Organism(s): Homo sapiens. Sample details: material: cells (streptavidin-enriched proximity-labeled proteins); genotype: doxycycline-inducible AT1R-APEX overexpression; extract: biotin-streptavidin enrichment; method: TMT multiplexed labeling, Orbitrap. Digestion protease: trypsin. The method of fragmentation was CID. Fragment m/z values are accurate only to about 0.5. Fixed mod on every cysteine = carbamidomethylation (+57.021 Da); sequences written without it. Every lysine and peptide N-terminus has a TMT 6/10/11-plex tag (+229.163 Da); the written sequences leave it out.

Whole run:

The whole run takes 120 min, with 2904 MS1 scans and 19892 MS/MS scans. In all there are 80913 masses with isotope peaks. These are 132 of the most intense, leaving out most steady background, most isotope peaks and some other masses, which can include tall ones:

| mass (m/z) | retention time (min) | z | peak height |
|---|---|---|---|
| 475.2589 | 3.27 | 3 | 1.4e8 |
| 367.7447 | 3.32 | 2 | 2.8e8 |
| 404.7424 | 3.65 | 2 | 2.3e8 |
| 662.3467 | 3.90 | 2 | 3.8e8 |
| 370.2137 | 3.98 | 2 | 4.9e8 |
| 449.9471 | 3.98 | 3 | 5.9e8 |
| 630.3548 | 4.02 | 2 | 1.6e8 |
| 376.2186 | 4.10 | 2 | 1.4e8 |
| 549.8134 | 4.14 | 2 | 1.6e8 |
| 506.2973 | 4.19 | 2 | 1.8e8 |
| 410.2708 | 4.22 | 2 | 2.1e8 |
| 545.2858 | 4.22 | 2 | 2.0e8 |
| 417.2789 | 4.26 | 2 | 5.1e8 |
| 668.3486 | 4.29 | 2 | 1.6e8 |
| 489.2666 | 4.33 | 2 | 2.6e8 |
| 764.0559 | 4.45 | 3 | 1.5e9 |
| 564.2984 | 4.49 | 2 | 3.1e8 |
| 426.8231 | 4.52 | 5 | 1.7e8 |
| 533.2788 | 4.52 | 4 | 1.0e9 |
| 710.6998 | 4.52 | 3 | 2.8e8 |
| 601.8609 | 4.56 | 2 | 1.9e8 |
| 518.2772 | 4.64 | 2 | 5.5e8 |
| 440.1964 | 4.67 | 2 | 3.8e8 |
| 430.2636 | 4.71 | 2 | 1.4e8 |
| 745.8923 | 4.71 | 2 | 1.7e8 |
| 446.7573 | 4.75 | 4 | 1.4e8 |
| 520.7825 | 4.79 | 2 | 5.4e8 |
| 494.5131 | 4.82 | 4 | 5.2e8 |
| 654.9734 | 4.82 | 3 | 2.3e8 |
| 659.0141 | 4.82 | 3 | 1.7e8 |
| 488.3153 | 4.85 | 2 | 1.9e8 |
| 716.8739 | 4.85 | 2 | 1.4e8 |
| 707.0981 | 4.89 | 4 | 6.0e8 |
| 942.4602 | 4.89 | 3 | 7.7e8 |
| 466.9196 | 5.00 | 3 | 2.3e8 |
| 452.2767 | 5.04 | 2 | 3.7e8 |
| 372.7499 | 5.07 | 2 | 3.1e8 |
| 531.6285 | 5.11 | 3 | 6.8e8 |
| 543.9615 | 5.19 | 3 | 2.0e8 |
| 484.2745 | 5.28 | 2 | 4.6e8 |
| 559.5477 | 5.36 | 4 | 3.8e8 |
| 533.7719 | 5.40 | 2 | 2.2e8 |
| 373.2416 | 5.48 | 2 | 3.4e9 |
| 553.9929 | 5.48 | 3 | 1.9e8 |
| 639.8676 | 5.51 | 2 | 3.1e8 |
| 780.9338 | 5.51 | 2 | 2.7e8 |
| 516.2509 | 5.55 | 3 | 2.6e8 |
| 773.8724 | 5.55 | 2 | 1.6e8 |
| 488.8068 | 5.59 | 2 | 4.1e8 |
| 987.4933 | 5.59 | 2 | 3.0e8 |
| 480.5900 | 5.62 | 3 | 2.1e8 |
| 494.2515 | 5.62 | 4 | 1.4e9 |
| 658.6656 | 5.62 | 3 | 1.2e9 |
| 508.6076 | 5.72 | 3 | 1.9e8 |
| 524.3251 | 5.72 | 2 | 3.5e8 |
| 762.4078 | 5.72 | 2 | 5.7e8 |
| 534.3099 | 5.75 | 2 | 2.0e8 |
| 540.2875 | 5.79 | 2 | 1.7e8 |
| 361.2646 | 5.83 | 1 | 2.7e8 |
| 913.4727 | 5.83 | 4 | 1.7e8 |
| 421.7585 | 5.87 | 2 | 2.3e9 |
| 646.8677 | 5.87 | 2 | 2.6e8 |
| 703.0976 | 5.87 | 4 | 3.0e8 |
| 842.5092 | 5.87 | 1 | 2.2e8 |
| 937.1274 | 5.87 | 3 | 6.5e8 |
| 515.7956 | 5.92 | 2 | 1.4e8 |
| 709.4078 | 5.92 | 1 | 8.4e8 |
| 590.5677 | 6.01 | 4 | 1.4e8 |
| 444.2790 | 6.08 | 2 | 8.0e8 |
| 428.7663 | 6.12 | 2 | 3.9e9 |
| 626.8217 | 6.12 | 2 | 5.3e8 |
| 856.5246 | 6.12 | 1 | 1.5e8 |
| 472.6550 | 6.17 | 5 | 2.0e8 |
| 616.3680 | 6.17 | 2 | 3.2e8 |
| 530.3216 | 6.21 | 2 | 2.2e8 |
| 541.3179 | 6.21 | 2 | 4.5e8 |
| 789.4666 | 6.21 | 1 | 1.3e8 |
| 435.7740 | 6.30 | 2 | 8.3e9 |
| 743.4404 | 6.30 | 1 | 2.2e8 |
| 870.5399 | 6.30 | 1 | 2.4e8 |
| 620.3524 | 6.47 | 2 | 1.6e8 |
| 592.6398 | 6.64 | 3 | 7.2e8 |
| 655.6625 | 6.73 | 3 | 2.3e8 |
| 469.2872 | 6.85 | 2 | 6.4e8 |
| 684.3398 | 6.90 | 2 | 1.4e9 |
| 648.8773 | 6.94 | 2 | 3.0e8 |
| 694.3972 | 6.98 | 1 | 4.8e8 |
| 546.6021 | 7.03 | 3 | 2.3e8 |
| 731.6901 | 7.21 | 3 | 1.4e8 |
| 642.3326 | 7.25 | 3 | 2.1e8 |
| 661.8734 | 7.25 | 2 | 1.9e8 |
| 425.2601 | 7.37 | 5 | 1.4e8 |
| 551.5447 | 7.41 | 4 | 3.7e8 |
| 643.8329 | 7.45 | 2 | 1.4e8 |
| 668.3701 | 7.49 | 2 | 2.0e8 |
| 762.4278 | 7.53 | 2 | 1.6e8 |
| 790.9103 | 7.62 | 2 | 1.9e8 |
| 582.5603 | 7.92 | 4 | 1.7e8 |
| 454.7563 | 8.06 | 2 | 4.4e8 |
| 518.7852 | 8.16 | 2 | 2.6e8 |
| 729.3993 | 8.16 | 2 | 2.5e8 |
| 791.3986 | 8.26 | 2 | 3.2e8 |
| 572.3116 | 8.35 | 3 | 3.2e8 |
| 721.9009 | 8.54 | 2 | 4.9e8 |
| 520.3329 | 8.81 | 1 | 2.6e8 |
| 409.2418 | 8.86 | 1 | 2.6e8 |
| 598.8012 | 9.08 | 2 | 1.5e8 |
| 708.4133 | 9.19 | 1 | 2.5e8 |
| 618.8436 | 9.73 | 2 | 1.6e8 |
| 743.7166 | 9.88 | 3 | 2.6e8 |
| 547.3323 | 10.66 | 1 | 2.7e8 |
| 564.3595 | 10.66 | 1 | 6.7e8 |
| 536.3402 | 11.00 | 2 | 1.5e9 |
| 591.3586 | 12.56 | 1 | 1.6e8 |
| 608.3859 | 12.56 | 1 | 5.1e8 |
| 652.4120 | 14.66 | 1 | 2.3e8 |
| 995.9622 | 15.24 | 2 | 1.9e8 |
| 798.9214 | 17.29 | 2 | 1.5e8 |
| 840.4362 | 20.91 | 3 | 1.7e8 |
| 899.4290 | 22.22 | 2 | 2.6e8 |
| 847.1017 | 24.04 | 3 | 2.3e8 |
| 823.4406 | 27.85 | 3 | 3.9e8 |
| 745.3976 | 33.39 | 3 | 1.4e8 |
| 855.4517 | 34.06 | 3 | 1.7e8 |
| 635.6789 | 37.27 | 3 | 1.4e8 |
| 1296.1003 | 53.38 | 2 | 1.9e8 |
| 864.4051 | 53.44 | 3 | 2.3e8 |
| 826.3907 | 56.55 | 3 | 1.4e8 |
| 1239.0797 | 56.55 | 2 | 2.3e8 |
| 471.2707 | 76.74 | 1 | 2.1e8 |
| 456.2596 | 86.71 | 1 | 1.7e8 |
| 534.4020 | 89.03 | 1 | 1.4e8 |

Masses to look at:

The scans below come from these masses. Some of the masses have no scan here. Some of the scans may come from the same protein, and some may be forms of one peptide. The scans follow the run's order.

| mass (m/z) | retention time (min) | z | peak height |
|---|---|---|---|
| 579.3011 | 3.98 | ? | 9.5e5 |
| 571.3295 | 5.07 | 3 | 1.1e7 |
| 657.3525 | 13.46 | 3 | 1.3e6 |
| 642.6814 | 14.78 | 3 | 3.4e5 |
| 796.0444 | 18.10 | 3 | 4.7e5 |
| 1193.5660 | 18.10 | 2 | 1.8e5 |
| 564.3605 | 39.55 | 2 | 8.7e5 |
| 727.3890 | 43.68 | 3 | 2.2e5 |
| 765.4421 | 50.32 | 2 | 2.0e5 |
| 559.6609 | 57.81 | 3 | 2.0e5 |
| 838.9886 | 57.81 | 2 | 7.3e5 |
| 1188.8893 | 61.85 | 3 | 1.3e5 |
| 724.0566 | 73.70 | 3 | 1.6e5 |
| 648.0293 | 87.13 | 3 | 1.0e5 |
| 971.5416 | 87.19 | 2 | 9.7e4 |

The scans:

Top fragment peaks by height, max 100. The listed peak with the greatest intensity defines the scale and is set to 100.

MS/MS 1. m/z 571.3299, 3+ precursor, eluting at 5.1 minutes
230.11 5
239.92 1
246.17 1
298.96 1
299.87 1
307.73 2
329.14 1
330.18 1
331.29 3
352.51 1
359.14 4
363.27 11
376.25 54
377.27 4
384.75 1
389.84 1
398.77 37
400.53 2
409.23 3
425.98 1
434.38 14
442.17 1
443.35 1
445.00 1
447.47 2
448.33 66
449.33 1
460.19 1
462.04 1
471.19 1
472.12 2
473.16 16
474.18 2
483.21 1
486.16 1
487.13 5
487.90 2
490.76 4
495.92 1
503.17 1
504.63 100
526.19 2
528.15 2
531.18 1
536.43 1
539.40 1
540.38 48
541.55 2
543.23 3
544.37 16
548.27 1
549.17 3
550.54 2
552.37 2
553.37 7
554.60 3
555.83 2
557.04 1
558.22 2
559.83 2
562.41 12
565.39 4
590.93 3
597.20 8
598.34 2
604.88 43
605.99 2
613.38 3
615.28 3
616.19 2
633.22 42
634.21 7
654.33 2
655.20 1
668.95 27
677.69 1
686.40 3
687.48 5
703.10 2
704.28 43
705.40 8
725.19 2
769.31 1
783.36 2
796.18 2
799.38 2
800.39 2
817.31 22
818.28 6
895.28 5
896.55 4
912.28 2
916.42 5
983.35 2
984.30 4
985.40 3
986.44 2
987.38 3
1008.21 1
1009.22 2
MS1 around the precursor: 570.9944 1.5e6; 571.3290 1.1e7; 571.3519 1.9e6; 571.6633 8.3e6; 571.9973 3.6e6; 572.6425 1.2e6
Candidates:
#1 TEHQAVLAEQK (99%)
Protein: ATP-binding cassette sub-family C member 5 (ABCC5, O15440)
Matched peaks: {"359.14": "y1-NH3", "363.27": "b4²⁺", "376.25": "y1", "377.27": "y1+i", "398.77": "b5²⁺", "409.23": "y5²⁺", "448.33": "b6²⁺", "504.63": "b7²⁺", "540.38": "b8²⁺", "597.20": "b3", "598.34": "b3+i", "604.88": "b9²⁺", "615.28": "y3-H2O", "633.22": "y3", "634.21": "y3+i", "668.95": "b10²⁺", "704.28": "y4", "705.40": "y4+i", "725.19": "b4", "799.38": "y5-H2O", "817.31": "y5", "818.28": "y5+i", "895.28": "b6", "916.42": "y6", "987.38": "y7"}

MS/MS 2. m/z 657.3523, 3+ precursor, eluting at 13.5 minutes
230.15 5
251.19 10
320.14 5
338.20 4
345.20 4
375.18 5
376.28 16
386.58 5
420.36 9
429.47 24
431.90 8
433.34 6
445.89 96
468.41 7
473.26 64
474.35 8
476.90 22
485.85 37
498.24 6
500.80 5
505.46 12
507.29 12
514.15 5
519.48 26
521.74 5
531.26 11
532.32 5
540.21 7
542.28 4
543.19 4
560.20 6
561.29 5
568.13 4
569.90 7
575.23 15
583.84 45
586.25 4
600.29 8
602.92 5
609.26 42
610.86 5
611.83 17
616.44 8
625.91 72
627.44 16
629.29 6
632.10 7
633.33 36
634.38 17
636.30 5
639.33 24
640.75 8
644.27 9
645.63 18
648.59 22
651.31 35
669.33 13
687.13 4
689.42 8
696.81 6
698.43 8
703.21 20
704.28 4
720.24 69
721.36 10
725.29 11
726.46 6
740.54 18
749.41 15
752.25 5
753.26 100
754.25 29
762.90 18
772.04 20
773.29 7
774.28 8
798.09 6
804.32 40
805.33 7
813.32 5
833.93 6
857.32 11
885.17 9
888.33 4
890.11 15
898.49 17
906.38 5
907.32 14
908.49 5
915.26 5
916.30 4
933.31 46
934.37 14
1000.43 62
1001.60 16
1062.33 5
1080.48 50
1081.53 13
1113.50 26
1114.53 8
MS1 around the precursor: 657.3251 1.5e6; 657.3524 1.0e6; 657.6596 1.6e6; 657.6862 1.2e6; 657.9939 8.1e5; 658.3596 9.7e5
Candidates:
#1 DGEIQLDLHSCPK (99%)
Protein: Beta-1-syntrophin (SNTB1, Q13884)
Matched peaks: {"345.20": "b1", "376.28": "y1", "473.26": "y2", "474.35": "y2+i", "485.85": "y6²⁺", "500.80": "b7²⁺", "531.26": "b3", "543.19": "y7²⁺", "600.29": "y8²⁺", "625.91": "b9²⁺", "633.33": "y3", "634.38": "y3+i", "644.27": "b4", "651.31": "p-H2O³⁺", "669.33": "b10²⁺", "720.24": "y4 or y10²⁺", "749.41": "b11²⁺", "813.32": "y12²⁺", "857.32": "y5", "1000.43": "b7", "1001.60": "b7+i", "1113.50": "b8", "1114.53": "b8+i"}

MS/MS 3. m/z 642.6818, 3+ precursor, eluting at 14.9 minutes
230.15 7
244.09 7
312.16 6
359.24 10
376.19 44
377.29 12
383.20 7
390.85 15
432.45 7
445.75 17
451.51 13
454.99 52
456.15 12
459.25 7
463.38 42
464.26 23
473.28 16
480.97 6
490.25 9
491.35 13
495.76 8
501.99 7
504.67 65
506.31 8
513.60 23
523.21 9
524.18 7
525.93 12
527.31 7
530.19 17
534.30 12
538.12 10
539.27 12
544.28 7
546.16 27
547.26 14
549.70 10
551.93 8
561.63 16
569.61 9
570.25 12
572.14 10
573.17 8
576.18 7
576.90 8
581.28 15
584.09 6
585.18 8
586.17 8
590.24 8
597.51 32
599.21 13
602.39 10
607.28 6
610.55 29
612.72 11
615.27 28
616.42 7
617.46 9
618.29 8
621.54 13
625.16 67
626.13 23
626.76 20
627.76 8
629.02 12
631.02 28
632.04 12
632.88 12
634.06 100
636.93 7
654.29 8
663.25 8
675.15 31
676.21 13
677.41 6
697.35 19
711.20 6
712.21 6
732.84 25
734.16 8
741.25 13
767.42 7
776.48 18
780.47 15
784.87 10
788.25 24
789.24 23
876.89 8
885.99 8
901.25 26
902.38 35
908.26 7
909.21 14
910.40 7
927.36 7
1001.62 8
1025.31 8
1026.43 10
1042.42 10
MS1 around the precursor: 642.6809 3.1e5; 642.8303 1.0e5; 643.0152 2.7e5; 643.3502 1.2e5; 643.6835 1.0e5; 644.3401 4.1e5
Candidates:
#1 EPPGTNTVILEYAHR (90%)
Protein: Small membrane A-kinase anchor protein (C2orf88, Q9BSF0)
Matched peaks: {"312.16": "y2", "383.20": "y3", "463.38": "b7²⁺", "546.16": "y4", "569.61": "b9²⁺", "675.15": "y5", "676.21": "y5+i", "711.20": "b5", "788.25": "y6"}

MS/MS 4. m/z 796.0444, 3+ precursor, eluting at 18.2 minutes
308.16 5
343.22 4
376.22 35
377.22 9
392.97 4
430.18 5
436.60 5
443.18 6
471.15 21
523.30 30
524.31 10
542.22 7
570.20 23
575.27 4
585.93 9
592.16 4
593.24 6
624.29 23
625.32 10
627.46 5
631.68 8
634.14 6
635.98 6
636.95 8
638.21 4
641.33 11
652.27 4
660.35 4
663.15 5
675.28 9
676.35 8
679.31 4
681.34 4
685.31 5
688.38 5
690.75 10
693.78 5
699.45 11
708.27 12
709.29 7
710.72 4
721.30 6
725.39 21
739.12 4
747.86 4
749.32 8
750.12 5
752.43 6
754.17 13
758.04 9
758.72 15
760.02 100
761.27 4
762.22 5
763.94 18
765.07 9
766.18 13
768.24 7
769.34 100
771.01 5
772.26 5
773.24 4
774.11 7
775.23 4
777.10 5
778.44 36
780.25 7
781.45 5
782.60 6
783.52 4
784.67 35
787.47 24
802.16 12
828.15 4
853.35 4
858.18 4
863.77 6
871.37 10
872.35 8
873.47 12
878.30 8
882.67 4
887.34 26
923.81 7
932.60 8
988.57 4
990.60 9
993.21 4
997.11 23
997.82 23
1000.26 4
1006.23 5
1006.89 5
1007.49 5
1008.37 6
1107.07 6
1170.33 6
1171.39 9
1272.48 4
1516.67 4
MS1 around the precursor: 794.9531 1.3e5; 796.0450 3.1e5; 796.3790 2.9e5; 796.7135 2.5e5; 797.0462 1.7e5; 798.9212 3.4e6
Candidates:
#1 ISYDSPDYTDESCTFK (99%)
Protein: Interferon alpha/beta receptor 2 (IFNAR2, P48551)
Matched peaks: {"343.22": "b1", "376.22": "y1", "377.22": "y1+i", "430.18": "b2", "523.30": "y2", "524.31": "y2+i", "575.27": "b3-H2O", "585.93": "b8²⁺", "593.24": "b3", "624.29": "y3", "625.32": "y3+i", "690.75": "y9²⁺", "693.78": "b10²⁺", "708.27": "b4", "709.29": "b4+i", "747.86": "y10²⁺", "758.72": "b11²⁺", "784.67": "y4", "787.47": "y11-H2O²⁺", "802.16": "b12²⁺", "853.35": "y5-H2O", "871.37": "y5", "932.60": "b14²⁺", "997.11": "b15-H2O²⁺", "1007.49": "b7"}

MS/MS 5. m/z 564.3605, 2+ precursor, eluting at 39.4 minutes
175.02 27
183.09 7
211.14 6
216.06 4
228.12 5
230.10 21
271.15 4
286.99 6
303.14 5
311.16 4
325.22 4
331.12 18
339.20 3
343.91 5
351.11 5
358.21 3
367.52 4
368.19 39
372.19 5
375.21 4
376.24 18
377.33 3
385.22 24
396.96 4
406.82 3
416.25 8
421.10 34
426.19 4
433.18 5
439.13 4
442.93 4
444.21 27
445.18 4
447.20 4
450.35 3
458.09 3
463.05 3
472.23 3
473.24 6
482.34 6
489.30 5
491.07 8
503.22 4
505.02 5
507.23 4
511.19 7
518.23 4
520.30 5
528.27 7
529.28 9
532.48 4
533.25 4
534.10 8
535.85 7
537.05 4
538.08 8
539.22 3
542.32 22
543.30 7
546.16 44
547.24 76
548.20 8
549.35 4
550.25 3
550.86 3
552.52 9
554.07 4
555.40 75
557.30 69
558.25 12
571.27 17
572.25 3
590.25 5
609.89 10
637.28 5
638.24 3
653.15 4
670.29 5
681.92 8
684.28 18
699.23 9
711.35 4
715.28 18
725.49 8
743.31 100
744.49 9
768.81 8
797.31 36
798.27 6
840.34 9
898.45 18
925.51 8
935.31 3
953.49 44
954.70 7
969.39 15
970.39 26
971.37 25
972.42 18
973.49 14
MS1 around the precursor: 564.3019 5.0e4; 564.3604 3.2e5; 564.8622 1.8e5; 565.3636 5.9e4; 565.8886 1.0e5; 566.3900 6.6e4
Candidates:
#1 TLLWPLR (99%)
Protein: Tubulin--tyrosine ligase-like protein 12 (TTLL12, Q14166)
Matched peaks: {"175.02": "y1", "303.14": "a1", "331.12": "b1", "385.22": "y3", "416.25": "a2", "426.19": "b2-H2O", "444.21": "b2", "445.18": "b2+i", "529.28": "a3", "555.40": "p-H2O²⁺", "557.30": "b3", "558.25": "b3+i", "571.27": "y4", "572.25": "y4+i", "684.28": "y5", "743.31": "b4", "744.49": "b4+i", "797.31": "y6", "798.27": "y6+i", "840.34": "b5", "925.51": "a6", "953.49": "b6"}

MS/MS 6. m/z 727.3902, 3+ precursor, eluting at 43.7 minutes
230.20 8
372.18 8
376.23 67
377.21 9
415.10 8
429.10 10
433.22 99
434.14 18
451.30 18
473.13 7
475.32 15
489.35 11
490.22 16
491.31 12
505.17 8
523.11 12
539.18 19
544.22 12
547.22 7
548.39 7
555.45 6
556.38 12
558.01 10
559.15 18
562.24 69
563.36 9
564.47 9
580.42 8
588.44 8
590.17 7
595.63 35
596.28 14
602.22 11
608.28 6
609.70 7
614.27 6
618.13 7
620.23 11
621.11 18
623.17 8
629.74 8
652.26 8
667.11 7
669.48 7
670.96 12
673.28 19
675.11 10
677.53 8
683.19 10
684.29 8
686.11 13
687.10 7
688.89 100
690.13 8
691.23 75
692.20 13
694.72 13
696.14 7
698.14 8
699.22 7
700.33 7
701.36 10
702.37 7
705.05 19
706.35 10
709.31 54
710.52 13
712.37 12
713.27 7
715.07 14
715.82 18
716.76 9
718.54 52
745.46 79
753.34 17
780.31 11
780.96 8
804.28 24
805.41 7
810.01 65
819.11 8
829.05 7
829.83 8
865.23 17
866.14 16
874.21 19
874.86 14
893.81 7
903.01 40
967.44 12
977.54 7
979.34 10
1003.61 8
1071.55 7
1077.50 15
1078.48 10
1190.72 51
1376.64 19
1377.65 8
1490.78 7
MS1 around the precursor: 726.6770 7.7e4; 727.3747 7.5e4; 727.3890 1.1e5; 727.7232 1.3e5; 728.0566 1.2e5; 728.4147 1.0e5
Candidates:
#1 SELPYEELWLEEGK (99%)
Protein: GRB2-associated and regulator of MAPK protein 1 (GAREM1, Q9H706)
Matched peaks: {"376.23": "y1", "377.21": "y1+i", "433.22": "y2", "434.14": "y2+i", "539.18": "b7²⁺", "544.22": "y3-H2O", "559.15": "b3", "562.24": "y3", "563.36": "y3+i", "595.63": "b8²⁺", "673.28": "y4-H2O", "688.89": "b9²⁺", "691.23": "y4", "692.20": "y4+i", "745.46": "b10²⁺", "804.28": "y5", "805.41": "y5+i", "810.01": "b11²⁺", "874.21": "b12²⁺", "893.81": "b13-H2O²⁺", "903.01": "b13²⁺", "1077.50": "b7", "1078.48": "b7+i", "1190.72": "b8", "1376.64": "b9", "1377.65": "b9+i"}

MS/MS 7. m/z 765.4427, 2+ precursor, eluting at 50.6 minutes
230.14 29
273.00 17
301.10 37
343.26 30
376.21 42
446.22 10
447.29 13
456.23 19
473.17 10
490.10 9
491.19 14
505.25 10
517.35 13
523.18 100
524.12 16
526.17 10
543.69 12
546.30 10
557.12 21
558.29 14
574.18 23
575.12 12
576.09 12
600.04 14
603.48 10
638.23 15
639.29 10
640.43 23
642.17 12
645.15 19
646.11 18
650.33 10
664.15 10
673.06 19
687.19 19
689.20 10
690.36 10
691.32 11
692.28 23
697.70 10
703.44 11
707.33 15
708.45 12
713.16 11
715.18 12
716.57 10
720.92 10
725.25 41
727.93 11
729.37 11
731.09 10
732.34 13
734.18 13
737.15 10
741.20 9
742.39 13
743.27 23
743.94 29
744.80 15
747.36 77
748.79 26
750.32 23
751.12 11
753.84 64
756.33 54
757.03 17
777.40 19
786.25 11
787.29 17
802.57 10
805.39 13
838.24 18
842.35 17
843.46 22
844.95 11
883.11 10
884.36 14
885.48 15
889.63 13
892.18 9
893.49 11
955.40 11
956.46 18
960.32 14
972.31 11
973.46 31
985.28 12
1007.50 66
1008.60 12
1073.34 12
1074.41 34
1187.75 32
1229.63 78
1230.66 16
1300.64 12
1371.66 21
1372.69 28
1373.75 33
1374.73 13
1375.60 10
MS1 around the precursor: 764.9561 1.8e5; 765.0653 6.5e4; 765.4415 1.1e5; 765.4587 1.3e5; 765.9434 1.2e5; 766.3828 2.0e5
Candidates:
#1 APFFLSDFK (99%)
Protein: Sodium bicarbonate cotransporter 3 (SLC4A7, Q9Y6M7)
Matched peaks: {"301.10": "b1", "376.21": "y1", "505.25": "y2-H2O", "523.18": "y2", "524.12": "y2+i", "638.23": "y3", "692.28": "b4", "707.33": "y4-H2O", "725.25": "y4", "756.33": "p-H2O²⁺", "805.39": "b5", "1007.50": "b7", "1008.60": "b7+i", "1229.63": "y8", "1230.66": "y8+i"}

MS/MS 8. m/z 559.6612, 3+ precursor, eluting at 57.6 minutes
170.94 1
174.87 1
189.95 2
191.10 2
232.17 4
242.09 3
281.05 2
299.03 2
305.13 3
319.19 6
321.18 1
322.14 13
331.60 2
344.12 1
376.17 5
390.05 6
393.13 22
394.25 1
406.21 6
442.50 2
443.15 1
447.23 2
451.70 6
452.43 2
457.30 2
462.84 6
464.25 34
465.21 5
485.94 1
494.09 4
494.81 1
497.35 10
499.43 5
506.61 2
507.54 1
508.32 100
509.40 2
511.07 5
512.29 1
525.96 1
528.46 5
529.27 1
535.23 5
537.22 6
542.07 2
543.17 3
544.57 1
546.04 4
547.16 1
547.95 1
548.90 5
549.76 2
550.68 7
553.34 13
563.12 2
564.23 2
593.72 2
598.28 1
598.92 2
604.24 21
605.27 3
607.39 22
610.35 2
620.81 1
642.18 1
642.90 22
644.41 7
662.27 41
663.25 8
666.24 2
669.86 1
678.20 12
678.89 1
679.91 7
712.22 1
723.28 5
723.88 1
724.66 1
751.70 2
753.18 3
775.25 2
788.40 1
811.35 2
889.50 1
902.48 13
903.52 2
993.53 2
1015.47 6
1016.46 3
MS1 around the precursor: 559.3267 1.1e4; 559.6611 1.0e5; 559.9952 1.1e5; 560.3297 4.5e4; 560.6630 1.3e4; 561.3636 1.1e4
Candidates:
#1 NLFPSNLVVAAFR (99%)
Protein: Neutral amino acid transporter A (SLC1A4, P43007)
Matched peaks: {"322.14": "y2", "331.60": "y6²⁺", "393.13": "y3", "394.25": "y3+i", "451.70": "b6²⁺", "457.30": "b2", "464.25": "y4", "465.21": "y4+i", "508.32": "b7²⁺", "537.22": "y10²⁺", "604.24": "b3", "605.27": "b3+i", "607.39": "b9²⁺", "642.90": "b10²⁺", "662.27": "y6", "663.25": "y6+i", "678.20": "b11²⁺", "902.48": "b6", "903.52": "b6+i", "1015.47": "b7", "1016.46": "b7+i"}

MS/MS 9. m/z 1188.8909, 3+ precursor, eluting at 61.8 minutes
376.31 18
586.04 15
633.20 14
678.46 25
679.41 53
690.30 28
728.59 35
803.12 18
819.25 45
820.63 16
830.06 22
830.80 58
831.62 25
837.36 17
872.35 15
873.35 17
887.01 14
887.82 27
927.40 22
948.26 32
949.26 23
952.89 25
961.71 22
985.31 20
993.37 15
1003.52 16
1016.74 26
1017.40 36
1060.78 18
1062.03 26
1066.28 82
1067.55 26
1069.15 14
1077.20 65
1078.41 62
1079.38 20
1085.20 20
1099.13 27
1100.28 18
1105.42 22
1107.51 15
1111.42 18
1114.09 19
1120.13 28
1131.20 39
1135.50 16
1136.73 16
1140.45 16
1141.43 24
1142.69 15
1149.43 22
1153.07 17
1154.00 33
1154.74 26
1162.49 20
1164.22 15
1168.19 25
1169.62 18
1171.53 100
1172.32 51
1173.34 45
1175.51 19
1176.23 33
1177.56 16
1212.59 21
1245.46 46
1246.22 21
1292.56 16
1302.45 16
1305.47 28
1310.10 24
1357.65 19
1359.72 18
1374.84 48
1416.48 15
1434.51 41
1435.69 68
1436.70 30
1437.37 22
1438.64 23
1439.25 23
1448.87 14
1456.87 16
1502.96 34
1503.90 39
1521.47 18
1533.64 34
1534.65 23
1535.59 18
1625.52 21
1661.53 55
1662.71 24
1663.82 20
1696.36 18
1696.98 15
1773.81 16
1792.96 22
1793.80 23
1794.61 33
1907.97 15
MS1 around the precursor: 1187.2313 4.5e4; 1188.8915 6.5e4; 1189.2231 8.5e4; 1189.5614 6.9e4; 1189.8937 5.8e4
Candidates:
#1 LEHEVFDAGEVFGIMQVEEVEEEEDEAAR (99%)
Protein: Tubulin--tyrosine ligase-like protein 12 (TTLL12, Q14166)
Matched peaks: {"690.30": "y6", "728.59": "b11²⁺", "819.25": "y7", "837.36": "b5", "887.01": "b14²⁺", "948.26": "y8", "949.26": "y8+i", "1016.74": "b16²⁺", "1066.28": "b17²⁺", "1077.20": "y9", "1105.42": "y19²⁺", "1169.62": "y20²⁺", "1176.23": "y10", "1305.47": "y11", "1416.48": "y12-H2O", "1434.51": "y12", "1502.96": "b24²⁺", "1533.64": "y13", "1534.65": "y13+i", "1661.53": "y14", "1662.71": "y14+i"}

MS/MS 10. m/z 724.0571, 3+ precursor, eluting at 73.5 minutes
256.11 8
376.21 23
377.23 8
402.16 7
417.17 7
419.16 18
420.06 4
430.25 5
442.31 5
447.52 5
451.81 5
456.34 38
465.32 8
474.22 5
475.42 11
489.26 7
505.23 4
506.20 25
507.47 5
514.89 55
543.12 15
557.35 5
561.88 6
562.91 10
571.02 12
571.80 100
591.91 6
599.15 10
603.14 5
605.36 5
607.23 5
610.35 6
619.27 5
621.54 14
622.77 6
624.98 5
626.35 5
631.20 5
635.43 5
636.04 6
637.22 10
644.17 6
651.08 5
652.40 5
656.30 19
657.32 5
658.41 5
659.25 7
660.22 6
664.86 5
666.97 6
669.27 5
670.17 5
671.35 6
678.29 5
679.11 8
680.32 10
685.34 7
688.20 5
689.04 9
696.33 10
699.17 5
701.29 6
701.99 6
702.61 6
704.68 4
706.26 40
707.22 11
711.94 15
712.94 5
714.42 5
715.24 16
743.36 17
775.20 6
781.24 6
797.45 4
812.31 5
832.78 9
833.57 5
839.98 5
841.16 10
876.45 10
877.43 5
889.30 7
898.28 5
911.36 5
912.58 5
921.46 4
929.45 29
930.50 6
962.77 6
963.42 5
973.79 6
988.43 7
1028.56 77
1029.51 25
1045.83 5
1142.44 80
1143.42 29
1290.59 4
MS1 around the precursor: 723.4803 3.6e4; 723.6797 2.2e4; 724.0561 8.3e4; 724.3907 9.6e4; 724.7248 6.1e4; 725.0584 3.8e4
Candidates:
#1 SILISWVPGFDGYSPFR (99%)
Protein: Tyrosine-protein kinase Mer (MERTK, Q12866)
Matched peaks: {"419.16": "y3", "420.06": "y3+i", "430.25": "b2", "506.20": "y4", "514.89": "b7²⁺", "543.12": "b3", "571.80": "y10²⁺", "621.54": "y11²⁺", "656.30": "b4 or b10-H2O²⁺", "669.27": "y5", "743.36": "b5", "832.78": "b13²⁺", "841.16": "y7", "876.45": "b14²⁺", "929.45": "b6", "930.50": "b6+i", "988.43": "y8", "1028.56": "b7", "1029.51": "b7+i", "1142.44": "y10", "1143.42": "y10+i"}

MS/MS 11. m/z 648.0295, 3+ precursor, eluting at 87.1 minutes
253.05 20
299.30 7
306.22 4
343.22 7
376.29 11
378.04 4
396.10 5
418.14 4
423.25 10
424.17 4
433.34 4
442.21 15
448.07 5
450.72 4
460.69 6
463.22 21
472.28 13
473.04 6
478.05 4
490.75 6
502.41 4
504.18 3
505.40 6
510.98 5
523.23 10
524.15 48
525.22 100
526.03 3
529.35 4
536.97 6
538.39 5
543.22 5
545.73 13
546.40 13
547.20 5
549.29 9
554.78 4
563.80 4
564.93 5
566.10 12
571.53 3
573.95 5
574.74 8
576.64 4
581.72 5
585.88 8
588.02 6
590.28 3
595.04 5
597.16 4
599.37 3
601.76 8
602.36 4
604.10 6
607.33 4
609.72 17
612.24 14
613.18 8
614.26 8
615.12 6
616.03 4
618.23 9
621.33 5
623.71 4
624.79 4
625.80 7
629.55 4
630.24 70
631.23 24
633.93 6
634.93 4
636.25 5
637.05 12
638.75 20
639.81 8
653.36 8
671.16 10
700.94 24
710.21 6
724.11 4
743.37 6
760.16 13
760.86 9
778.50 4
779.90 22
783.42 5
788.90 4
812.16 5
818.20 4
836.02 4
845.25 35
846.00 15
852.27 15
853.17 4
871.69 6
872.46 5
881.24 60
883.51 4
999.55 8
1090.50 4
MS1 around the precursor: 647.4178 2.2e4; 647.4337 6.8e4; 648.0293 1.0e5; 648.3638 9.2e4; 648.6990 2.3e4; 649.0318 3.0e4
Candidates:
#1 ISAIESLFGASLTGIAY (90%)
Protein: Sodium bicarbonate cotransporter 3 (SLC4A7, Q9Y6M7)
Matched peaks: {"253.05": "y2", "343.22": "b1", "423.25": "y4", "424.17": "y4+i", "524.15": "y5", "545.73": "b8²⁺", "609.72": "b10²⁺", "614.26": "b4", "637.05": "y6", "653.36": "b11²⁺", "700.94": "b12-H2O²⁺", "743.37": "b5", "760.16": "b13²⁺", "779.90": "b14-H2O²⁺", "845.25": "b15²⁺", "852.27": "y9", "853.17": "y9+i", "881.24": "b16²⁺", "999.55": "y10", "1090.50": "b8"}

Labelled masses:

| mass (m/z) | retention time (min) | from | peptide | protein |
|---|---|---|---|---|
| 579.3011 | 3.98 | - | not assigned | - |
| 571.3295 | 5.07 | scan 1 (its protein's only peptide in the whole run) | TEHQAVLAEQK | ABCC5 (rests on one peptide) |
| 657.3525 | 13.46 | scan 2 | DGEIQLDLHSCPK | SNTB1 |
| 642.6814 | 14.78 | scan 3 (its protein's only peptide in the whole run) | EPPGTNTVILEYAHR | C2orf88 (rests on one peptide) |
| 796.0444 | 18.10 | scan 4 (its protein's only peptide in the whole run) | ISYDSPDYTDESCTFK | IFNAR2 (rests on one peptide) |
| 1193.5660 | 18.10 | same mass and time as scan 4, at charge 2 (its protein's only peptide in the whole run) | ISYDSPDYTDESCTFK | IFNAR2 (rests on one peptide) |
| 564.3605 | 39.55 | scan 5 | TLLWPLR | TTLL12 |
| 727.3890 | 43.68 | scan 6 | SELPYEELWLEEGK | GAREM1 |
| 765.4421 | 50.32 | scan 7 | APFFLSDFK | SLC4A7 |
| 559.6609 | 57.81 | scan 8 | NLFPSNLVVAAFR | SLC1A4 |
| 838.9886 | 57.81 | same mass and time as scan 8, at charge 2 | NLFPSNLVVAAFR | SLC1A4 |
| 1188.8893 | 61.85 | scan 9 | LEHEVFDAGEVFGIMQVEEVEEEEDEAAR | TTLL12 |
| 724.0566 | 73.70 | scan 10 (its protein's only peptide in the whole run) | SILISWVPGFDGYSPFR | MERTK (rests on one peptide) |
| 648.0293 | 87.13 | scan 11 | ISAIESLFGASLTGIAY | SLC4A7 |
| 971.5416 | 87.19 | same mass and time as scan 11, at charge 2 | ISAIESLFGASLTGIAY | SLC4A7 |

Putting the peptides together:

- Scans 5 and 9: 2 peptides of Tubulin--tyrosine ligase-like protein 12 (TTLL12, Q14166). These scans cover residues 56-84 and 224-230 of its 644 residues.
- Scans 7 and 11: 2 peptides of Sodium bicarbonate cotransporter 3 (SLC4A7, Q9Y6M7). These scans cover residues 593-601 and 638-654 of its 1214 residues.